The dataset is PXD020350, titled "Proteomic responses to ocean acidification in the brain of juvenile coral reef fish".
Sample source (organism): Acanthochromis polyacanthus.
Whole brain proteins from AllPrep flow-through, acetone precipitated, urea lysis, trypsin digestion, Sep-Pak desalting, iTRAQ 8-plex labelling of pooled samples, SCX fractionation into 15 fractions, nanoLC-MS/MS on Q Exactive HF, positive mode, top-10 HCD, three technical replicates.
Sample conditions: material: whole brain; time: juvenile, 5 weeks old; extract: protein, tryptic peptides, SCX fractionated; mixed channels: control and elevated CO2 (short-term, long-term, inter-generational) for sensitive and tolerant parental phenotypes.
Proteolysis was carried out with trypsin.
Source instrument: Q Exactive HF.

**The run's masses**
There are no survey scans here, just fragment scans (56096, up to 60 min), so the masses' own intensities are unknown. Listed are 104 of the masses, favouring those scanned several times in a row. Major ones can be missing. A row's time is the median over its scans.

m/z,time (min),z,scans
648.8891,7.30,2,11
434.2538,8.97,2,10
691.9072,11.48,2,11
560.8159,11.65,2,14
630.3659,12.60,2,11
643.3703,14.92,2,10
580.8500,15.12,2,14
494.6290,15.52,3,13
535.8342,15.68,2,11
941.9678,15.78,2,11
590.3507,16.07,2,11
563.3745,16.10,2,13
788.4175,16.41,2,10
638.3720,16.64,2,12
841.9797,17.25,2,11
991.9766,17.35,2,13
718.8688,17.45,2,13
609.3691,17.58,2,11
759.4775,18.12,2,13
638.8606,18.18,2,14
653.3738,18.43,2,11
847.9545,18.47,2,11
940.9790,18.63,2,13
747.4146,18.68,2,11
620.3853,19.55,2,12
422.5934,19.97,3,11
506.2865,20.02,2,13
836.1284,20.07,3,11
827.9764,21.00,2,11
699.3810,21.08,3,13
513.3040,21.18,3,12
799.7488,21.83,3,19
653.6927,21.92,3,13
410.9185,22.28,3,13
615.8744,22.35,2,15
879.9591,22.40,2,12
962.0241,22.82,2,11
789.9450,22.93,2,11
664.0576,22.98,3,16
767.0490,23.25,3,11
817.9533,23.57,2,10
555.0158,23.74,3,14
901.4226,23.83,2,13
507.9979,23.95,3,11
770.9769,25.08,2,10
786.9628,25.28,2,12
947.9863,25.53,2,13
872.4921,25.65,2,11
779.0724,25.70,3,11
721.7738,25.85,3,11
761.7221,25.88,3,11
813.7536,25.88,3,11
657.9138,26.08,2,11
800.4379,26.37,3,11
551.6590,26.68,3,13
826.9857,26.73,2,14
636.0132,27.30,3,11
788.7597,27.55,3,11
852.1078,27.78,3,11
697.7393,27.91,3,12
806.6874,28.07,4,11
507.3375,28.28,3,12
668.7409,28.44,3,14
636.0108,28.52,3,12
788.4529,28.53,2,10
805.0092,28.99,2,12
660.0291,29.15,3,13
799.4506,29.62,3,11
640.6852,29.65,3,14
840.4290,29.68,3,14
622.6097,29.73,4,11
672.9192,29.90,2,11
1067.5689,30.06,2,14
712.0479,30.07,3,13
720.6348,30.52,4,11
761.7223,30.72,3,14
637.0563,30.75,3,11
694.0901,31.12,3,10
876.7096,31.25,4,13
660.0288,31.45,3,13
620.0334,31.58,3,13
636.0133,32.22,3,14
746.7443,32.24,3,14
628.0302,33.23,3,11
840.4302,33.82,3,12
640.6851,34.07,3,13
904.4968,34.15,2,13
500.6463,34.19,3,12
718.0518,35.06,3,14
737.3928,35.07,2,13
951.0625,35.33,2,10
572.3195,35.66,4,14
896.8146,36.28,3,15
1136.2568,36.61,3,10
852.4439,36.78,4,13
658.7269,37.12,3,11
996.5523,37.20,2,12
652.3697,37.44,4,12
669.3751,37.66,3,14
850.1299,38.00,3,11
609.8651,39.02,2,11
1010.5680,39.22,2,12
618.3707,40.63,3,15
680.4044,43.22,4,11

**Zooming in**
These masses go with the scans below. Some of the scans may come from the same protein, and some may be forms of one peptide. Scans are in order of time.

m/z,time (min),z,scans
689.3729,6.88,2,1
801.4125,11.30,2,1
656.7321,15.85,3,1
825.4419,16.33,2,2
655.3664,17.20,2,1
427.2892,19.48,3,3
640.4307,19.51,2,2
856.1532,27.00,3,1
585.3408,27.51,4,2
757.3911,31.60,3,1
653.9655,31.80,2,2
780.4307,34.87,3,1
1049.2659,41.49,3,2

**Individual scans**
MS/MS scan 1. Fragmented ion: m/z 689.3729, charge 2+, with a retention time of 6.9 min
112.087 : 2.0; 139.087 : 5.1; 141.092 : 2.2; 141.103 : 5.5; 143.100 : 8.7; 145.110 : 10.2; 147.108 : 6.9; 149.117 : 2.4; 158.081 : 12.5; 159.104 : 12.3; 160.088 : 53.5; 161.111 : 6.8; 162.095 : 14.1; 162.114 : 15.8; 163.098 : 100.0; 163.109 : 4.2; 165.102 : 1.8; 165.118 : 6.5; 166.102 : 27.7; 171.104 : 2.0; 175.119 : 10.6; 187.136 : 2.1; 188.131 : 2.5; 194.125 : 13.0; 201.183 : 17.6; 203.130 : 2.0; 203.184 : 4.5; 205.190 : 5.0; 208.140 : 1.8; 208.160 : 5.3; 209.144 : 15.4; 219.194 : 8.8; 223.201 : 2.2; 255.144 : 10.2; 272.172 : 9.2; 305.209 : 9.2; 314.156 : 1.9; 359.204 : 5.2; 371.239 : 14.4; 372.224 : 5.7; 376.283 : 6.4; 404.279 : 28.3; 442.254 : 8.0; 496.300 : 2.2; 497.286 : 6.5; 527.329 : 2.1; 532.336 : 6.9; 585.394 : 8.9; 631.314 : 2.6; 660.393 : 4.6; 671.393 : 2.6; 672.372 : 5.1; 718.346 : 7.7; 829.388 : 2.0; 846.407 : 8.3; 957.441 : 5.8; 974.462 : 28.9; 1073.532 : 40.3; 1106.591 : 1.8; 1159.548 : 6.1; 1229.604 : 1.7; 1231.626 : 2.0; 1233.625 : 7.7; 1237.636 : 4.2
Peaks accounted for: 175.119 -> y1 +R, 272.172 -> y2 +P, 359.204 -> y3 +S, 631.314 -> y6 +GNT, 718.346 -> y7 +S, 846.407 -> y8 +Q, 974.462 -> y9 +Q, 404.279 -> b1 +(itraq8)-V, 532.336 -> b2 +Q, 660.393 -> b3 +Q, 255.144 -> y2-NH3, 829.388 -> y8-NH3, 957.441 -> y9-NH3, 376.283 -> a1, 112.087 -> imm R-NH3
Candidate: (itraq8)-VQQSGNTSPR
Certainty: confident, 99%
Protein: a variant or close relative of non-specific serine/threonine protein kinase (A0A3Q1EIX2)

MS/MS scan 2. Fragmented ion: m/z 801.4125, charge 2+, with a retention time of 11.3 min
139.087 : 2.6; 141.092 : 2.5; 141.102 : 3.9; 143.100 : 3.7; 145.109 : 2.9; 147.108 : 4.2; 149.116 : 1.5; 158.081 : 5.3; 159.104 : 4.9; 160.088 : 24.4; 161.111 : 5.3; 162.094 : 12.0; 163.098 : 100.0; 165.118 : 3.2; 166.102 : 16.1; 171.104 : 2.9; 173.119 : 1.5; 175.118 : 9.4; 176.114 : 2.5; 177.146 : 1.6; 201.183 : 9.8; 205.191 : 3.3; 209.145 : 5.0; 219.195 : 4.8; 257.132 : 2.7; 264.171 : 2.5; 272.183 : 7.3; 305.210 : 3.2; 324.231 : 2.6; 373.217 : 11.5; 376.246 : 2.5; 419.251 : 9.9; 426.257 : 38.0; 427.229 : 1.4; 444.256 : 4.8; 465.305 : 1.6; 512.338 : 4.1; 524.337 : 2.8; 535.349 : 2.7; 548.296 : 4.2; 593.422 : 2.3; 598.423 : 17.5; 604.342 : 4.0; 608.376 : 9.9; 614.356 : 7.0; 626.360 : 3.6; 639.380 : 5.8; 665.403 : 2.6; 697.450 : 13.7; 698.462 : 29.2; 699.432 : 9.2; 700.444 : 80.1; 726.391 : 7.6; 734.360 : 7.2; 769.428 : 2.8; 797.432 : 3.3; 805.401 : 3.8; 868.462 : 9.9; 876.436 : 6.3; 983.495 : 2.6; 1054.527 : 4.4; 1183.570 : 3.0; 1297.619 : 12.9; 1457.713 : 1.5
Peaks accounted for: 175.118 -> y1 +R, 444.256 -> y4 +PAT, 726.391 -> y7 +PAN, 797.432 -> y8 +A, 868.462 -> y9 +A, 983.495 -> y10 +D, 1054.527 -> y11 +A, 1183.570 -> y12 +E, 419.251 -> b1 +(itraq8)-N, 548.296 -> b2 +E, 734.360 -> b4 +AD, 805.401 -> b5 +A, 876.436 -> b6 +A, 427.229 -> y4-NH3, 305.210 -> cleaved tag
Candidate: (itraq8)-NEADAAPANPATR
Certainty: probable, 90%
Protein: non-specific serine/threonine protein kinase (A0A3Q1EIX2)

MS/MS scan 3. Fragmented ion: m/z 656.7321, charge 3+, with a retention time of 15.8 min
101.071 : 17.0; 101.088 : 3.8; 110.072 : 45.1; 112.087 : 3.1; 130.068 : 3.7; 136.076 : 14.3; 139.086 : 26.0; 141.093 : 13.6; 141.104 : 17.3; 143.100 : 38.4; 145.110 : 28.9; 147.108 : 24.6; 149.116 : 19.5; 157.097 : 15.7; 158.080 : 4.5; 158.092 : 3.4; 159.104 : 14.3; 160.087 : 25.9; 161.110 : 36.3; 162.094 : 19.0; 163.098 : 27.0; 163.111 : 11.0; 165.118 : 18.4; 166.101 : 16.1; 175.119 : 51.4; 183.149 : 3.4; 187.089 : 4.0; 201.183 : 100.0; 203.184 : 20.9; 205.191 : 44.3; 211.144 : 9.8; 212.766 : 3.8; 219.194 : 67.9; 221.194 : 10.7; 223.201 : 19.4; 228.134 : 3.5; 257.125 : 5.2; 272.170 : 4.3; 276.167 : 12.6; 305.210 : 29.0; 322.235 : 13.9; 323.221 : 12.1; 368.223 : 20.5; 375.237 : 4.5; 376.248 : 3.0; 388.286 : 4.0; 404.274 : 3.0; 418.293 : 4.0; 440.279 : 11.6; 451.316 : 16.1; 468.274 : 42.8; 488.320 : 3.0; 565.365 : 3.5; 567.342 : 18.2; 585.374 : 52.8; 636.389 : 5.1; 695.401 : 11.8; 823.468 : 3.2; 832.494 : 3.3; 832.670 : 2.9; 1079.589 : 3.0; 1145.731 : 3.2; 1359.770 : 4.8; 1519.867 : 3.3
Peaks accounted for: 175.119 -> y1 +R, 276.167 -> y2 +T, 375.237 -> y3 +V, 488.320 -> y4 +L, 585.374 -> y5 +P, 1145.731 -> y7 +QK(itraq8), 468.274 -> b1 +(itraq8)-Y, 567.342 -> b2 +V, 695.401 -> b3 +Q, 823.468 -> b4 +Q, 158.092 -> y1-NH3, 440.279 -> a1, 101.071 -> imm Q, 112.087 -> imm R-NH3, 136.076 -> imm Y
Candidate: (itraq8)-YVQQQK(itraq8)PLVTR
Certainty: confident, 99%
Protein: Transcription factor A, mitochondrial (A0A3Q1FCH0)

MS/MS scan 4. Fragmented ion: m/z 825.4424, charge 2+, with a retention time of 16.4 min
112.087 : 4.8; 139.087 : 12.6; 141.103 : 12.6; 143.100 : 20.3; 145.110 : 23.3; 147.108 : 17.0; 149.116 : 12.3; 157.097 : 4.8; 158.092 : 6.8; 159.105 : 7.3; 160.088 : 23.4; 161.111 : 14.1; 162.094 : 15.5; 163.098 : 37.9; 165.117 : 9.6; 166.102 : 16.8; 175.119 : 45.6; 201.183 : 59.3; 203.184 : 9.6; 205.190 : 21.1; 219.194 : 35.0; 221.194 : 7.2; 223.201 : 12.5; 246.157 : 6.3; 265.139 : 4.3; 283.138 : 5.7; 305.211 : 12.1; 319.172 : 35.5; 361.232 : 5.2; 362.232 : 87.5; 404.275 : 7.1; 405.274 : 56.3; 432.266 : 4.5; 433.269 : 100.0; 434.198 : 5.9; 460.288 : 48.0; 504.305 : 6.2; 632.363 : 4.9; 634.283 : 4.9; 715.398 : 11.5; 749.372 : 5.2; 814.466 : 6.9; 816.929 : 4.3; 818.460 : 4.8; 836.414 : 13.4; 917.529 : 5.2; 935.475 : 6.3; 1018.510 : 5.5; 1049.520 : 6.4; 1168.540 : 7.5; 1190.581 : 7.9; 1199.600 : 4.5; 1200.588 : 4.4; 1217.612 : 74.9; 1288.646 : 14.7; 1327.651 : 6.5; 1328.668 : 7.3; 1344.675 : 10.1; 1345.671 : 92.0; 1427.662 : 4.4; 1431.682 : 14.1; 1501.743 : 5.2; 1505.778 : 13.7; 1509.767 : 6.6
Peaks accounted for: 175.119 -> y1 +R, 246.157 -> y2 +A, 460.288 -> y4 +LT, 749.372 -> y7 +SSD, 836.414 -> y8 +S, 935.475 -> y9 +V, 1049.520 -> y10 +N, 1217.612 -> y12 +PA, 1288.646 -> y13 +A, 362.232 -> b1 +(itraq8)-G, 433.269 -> b2 +A, 715.398 -> b5 +PAN, 814.466 -> b6 +V, 1190.581 -> b10, 158.092 -> y1-NH3, 1199.600 -> y12-H2O, 1200.588 -> y12-NH3, 405.274 -> a2, 816.929 -> precursor-NH3²⁺, 283.138 -> int(PAN), 112.087 -> imm R-NH3, 305.211 -> cleaved tag
Candidate: (itraq8)-GAPANVSSSDLTAR
Certainty: confident, 99%
Protein: non-specific serine/threonine protein kinase (A0A3Q1EIX2)
Probably co-isolated: (itraq8)-GAAQSVVVAEDGSR [z=2] - 319.172 -> y3, 434.198 -> y4, 504.305 -> b3, 632.363 -> b4, 818.460 -> b6, 917.529 -> b7, 1018.510 -> y10

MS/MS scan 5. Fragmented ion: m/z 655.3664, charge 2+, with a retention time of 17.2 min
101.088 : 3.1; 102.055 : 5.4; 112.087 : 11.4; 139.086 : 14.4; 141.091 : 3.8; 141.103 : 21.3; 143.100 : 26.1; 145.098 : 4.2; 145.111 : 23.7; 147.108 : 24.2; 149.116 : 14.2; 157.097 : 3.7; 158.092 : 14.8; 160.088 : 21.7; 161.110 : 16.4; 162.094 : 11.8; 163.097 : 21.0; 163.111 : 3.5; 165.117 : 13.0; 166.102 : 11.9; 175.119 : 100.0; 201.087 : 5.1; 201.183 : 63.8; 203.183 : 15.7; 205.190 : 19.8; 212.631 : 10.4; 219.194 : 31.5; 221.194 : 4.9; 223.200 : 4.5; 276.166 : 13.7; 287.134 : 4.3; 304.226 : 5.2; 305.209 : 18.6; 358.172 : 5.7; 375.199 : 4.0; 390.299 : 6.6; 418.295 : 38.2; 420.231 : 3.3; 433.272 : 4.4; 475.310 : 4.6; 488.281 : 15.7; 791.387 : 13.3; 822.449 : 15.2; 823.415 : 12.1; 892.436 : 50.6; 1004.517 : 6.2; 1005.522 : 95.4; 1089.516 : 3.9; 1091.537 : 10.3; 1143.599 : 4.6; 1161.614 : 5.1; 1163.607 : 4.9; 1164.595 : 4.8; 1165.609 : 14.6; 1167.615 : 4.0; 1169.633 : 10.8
Peaks accounted for: 175.119 -> y1 +R, 375.199 -> y3 +AE, 488.281 -> y4 +L, 791.387 -> y7 +SSE, 892.436 -> y8 +T, 418.295 -> b1 +(itraq8)-L, 822.449 -> b5, 158.092 -> y1-NH3, 287.134 -> y2-NH3, 358.172 -> y3-NH3, 390.299 -> a1, 102.055 -> imm E, 112.087 -> imm R-NH3, 305.209 -> cleaved tag
Candidate: (itraq8)-LTSSELAER
Certainty: confident, 99%
Protein: Metaxin 2 (A0A3Q1EUA0)

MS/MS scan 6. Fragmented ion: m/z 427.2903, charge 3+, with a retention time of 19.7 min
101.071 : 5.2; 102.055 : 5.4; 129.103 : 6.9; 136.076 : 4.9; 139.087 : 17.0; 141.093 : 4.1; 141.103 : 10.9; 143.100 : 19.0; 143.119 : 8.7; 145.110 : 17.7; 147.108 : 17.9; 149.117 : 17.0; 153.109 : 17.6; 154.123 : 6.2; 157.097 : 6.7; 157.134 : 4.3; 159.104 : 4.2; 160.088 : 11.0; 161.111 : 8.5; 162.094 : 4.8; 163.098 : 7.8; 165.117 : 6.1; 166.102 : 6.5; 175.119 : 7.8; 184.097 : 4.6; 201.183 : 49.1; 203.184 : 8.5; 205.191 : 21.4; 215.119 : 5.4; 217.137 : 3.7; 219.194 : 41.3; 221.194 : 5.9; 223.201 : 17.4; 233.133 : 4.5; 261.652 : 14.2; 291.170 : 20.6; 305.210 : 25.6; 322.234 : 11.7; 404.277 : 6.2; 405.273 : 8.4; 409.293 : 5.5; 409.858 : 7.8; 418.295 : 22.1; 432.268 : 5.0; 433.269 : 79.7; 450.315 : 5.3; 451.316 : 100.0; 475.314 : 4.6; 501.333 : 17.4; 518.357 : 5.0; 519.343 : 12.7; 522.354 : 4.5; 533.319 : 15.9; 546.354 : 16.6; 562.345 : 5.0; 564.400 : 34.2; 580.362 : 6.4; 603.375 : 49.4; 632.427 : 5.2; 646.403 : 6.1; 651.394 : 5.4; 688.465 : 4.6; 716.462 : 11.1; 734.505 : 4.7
Peaks accounted for: 451.316 -> y1 +K(itraq8), 564.400 -> y2 +L, 734.505 -> y4 +GI, 433.269 -> b2 +(itraq8)-AG, 546.354 -> b3 +L, 603.375 -> b4 +G, 716.462 -> b5 +I, 405.273 -> a2, 518.357 -> a3, 688.465 -> a5, 305.210 -> cleaved tag
Candidate: (itraq8)-AGLGILK(itraq8)
Certainty: confident, 98%
Protein: GTP-binding protein Rhes-like (A0A3Q1EM31)

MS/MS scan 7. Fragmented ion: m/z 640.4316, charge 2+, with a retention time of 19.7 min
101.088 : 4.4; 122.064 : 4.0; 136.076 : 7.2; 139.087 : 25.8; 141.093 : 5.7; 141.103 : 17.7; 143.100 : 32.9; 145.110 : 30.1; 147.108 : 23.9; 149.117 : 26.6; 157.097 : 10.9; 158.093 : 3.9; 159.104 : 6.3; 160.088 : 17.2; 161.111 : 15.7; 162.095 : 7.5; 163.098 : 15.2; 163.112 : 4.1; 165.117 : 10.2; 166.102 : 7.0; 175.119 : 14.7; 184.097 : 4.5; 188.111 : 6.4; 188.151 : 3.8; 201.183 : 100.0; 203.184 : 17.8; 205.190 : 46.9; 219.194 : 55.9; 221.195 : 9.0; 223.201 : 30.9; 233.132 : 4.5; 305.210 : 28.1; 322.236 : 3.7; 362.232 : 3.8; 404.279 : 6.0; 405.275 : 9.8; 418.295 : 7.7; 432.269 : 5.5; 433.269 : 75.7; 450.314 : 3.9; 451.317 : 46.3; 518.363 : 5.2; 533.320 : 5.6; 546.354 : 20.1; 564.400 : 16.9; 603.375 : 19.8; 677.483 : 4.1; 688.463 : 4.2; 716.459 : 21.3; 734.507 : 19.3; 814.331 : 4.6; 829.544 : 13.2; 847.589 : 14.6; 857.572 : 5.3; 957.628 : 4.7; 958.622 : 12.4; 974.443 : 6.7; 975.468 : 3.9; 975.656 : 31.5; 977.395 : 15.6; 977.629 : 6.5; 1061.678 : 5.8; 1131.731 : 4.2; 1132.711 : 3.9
The same neutral mass as scan 6, at another charge and at about the same time. Recurring here: scan 6's b2, b3, b4, b5, y1, y2 and y4.
Peaks accounted for: 451.317 -> y1 +K(itraq8), 564.400 -> y2 +L, 677.483 -> y3 +I, 734.507 -> y4 +G, 847.589 -> y5 +L, 433.269 -> b2 +(itraq8)-AG, 546.354 -> b3 +L, 603.375 -> b4 +G, 716.459 -> b5 +I, 829.544 -> b6 +L, 405.275 -> a2, 518.363 -> a3, 688.463 -> a5, 305.210 -> cleaved tag
Candidate: (itraq8)-AGLGILK(itraq8)
Certainty: probable, 95%
Protein: GTP-binding protein Rhes-like (A0A3Q1EM31)

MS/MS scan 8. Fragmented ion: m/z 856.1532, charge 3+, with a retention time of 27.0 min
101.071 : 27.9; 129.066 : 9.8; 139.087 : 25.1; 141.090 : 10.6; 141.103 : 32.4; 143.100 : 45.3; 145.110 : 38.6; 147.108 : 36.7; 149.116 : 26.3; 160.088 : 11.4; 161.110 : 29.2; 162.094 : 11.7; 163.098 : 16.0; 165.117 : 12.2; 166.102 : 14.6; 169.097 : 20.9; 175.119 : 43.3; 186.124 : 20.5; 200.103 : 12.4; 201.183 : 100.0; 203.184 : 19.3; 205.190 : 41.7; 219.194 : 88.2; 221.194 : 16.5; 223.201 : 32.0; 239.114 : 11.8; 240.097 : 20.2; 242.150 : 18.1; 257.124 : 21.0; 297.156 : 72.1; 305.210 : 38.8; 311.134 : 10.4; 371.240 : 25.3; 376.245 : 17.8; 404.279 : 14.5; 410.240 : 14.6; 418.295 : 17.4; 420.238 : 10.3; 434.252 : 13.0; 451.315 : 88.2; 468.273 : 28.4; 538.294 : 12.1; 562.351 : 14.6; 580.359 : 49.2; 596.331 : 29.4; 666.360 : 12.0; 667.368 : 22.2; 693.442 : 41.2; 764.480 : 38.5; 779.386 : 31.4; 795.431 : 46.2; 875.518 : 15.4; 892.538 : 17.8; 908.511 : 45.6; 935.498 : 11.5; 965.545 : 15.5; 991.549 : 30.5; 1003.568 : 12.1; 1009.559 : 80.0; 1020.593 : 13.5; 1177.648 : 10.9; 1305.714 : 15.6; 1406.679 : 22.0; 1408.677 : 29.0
Peaks accounted for: 451.315 -> y1 +K(itraq8), 580.359 -> y2 +E, 693.442 -> y3 +L, 764.480 -> y4 +A, 892.538 -> y5 +Q, 1020.593 -> y6 +Q, 468.273 -> b1 +(itraq8)-Y, 596.331 -> b2 +Q, 667.368 -> b3 +A, 795.431 -> b4 +Q, 908.511 -> b5 +L, 1009.559 -> b6 +T, 1177.648 -> b8 +PA, 1305.714 -> b9 +Q, 562.351 -> y2-H2O, 875.518 -> y5-NH3, 1003.568 -> y6-NH3, 991.549 -> b6-H2O, 297.156 -> int(PAQ), 410.240 -> int(PAQL), 538.294 -> int(PAQLQ), 101.071 -> imm Q, 305.210 -> cleaved tag
Candidate: (itraq8)-YQAQLTPAQLQQQALEK(itraq8)
Certainty: confident, 99%
Protein: Transcription factor A, mitochondrial (A0A3Q1FCH0)

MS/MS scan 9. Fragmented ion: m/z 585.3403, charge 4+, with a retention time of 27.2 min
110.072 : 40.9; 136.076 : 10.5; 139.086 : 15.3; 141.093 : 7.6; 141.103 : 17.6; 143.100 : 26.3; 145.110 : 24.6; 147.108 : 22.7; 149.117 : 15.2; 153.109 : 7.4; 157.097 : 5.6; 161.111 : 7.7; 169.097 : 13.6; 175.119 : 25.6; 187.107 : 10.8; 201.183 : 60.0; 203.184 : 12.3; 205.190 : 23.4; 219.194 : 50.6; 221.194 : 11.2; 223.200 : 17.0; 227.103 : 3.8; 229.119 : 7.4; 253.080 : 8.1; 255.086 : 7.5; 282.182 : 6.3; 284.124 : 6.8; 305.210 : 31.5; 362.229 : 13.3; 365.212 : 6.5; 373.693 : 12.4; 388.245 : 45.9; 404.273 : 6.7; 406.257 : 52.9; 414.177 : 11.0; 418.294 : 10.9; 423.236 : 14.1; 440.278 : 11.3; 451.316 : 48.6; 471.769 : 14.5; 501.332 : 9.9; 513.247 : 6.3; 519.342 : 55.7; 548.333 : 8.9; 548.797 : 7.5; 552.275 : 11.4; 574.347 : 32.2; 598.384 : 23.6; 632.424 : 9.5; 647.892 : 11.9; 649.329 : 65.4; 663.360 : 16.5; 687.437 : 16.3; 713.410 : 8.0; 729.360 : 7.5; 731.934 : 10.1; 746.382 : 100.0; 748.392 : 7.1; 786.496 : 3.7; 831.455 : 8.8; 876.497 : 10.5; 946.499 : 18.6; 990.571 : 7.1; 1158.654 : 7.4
Peaks accounted for: nothing assigned
Candidate: no peptide assigned
Some peaks fit a peptide that may have been co-isolated: (itraq8)-TLIDK(itraq8)DVSIPPETFR [z=4] - 175.119 -> y1, 423.236 -> y3, 519.342 -> b2, 552.275 -> y4, 632.424 -> b3, 649.329 -> y5, 746.382 -> y6, 946.499 -> y8

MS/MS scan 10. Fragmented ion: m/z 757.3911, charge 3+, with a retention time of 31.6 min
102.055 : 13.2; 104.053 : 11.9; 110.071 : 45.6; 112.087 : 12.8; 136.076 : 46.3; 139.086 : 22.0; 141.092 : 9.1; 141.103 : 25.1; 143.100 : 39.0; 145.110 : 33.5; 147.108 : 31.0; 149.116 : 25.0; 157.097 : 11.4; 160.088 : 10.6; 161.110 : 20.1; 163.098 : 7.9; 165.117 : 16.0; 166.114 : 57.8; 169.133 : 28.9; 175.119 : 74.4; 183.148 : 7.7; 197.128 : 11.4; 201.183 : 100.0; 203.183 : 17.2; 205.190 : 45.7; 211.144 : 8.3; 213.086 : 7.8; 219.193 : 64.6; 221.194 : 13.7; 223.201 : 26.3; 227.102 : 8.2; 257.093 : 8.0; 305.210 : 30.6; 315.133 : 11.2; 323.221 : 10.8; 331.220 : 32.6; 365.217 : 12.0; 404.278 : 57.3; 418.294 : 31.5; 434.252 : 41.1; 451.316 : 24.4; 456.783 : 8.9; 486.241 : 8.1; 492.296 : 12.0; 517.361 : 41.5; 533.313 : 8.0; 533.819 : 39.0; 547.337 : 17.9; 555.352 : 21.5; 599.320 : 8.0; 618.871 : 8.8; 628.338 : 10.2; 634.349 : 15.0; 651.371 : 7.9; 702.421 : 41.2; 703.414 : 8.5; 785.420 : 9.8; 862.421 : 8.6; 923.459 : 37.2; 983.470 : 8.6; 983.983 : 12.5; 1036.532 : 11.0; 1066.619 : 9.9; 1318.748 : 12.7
Peaks accounted for: 175.119 -> y1 +R, 331.220 -> y2 +R, 166.114 -> y2²⁺, 862.421 -> y16²⁺, 434.252 -> b1 +(itraq8)-E, 547.337 -> b2 +I, 923.459 -> b6, 1036.532 -> b7 +L, 486.241 -> y4-NH3, 599.320 -> y5-NH3, 785.420 -> y7-NH3, 102.055 -> imm E, 104.053 -> imm M, 112.087 -> imm R-NH3, 305.210 -> cleaved tag
Candidate: (itraq8)-EISSSDLETAMSVIGDRR
Certainty: probable, 90%
Protein: Huntingtin interacting protein K (A0A3Q1FIK4)

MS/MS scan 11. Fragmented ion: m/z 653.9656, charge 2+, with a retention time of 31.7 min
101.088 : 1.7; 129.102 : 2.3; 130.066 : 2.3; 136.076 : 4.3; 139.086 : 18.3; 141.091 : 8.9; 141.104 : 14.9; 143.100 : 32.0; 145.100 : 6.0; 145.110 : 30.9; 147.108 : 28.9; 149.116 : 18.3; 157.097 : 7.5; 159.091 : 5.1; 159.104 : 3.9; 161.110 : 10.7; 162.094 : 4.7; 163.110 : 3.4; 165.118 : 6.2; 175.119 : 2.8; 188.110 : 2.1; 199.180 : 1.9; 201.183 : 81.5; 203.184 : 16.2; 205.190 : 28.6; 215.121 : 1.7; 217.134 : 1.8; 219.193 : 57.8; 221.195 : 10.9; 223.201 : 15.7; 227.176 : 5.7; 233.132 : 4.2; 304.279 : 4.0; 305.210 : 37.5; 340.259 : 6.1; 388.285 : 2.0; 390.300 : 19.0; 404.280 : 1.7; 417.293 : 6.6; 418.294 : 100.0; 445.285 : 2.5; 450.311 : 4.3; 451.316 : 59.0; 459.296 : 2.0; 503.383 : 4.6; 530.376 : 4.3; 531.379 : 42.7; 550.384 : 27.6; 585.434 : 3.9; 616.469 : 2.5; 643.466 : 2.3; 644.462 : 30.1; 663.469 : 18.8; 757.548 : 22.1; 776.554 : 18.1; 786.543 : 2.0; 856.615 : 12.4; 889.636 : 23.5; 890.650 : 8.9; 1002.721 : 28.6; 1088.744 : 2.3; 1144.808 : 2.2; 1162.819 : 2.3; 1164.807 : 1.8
Peaks accounted for: nothing assigned
Candidate: not identified

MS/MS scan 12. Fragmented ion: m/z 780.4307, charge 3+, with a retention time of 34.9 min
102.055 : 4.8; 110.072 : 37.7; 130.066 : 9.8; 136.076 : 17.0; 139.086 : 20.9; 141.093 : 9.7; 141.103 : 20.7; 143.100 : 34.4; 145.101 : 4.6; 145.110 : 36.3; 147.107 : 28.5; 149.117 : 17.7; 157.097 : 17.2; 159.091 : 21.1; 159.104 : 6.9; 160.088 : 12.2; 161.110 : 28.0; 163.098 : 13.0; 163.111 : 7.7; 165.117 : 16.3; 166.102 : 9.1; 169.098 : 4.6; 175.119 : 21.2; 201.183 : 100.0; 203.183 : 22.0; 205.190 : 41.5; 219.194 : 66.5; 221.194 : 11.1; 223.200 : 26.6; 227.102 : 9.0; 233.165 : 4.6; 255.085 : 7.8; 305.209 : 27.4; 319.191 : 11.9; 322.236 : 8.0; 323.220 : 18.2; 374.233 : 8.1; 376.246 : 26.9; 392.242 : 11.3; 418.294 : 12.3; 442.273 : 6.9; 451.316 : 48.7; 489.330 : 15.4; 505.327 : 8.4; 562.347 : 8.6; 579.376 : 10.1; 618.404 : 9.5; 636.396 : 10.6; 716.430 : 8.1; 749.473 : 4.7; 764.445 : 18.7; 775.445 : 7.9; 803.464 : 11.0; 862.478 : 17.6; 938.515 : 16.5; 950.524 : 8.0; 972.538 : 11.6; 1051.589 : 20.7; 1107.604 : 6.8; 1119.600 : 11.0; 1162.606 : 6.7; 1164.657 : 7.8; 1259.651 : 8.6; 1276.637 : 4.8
Peaks accounted for: 451.316 -> y1 +K(itraq8), 579.376 -> y2 +Q, 716.430 -> y3 +H, 803.464 -> y4 +S, 950.524 -> y5 +F, 392.242 -> b1 +(itraq8)-S, 505.327 -> b2 +L, 618.404 -> b3 +L, 862.478 -> b5 +ED, 1162.606 -> b7 +WN, 1276.637 -> b8 +N, 562.347 -> y2-NH3, 102.055 -> imm E, 110.072 -> imm H, 159.091 -> imm W, 305.209 -> cleaved tag
Candidate: (itraq8)-SLLEDWNNLFSHQK(itraq8)
Certainty: probable, 90%
Protein: Transcription factor A, mitochondrial (A0A3Q1FCH0)

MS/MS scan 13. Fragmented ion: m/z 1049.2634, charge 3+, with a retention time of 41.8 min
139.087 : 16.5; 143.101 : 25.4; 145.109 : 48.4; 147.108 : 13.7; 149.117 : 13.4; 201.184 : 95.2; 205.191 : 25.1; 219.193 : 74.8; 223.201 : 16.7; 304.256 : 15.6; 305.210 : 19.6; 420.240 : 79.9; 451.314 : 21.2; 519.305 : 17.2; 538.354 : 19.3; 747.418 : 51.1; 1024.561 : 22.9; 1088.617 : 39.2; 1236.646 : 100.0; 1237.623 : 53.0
Peaks accounted for: nothing assigned
Candidate: unidentified

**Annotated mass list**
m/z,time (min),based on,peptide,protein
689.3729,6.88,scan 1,(itraq8)-VQQSGNTSPR,a variant or close relative of non-specific serine/threonine protein kinase (A0A3Q1EIX2)
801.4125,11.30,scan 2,(itraq8)-NEADAAPANPATR,non-specific serine/threonine protein kinase (A0A3Q1EIX2)
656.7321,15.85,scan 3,(itraq8)-YVQQQK(itraq8)PLVTR,"Transcription factor A, mitochondrial (A0A3Q1FCH0)"
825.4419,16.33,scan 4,(itraq8)-GAPANVSSSDLTAR,non-specific serine/threonine protein kinase (A0A3Q1EIX2)
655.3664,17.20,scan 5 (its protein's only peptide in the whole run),(itraq8)-LTSSELAER,Metaxin 2 (A0A3Q1EUA0) (rests on one peptide)
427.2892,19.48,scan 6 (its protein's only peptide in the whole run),(itraq8)-AGLGILK(itraq8),GTP-binding protein Rhes-like (A0A3Q1EM31) (rests on one peptide)
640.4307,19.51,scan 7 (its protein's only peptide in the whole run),(itraq8)-AGLGILK(itraq8),GTP-binding protein Rhes-like (A0A3Q1EM31) (rests on one peptide)
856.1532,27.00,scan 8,(itraq8)-YQAQLTPAQLQQQALEK(itraq8),"Transcription factor A, mitochondrial (A0A3Q1FCH0)"
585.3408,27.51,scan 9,unknown,-
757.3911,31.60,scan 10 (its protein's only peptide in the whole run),(itraq8)-EISSSDLETAMSVIGDRR,Huntingtin interacting protein K (A0A3Q1FIK4) (rests on one peptide)
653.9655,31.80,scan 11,unknown,-
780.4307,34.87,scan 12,(itraq8)-SLLEDWNNLFSHQK(itraq8),"Transcription factor A, mitochondrial (A0A3Q1FCH0)"
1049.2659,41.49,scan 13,unknown,-

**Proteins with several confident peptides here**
- Scans 1, 2 and 4: 3 peptides of non-specific serine/threonine protein kinase (A0A3Q1EIX2) or of its close relatives.
- Scans 3, 8 and 12: 3 peptides of Transcription factor A, mitochondrial (A0A3Q1FCH0). These scans cover residues 63-73, 120-136 and 187-200 of its 296 residues.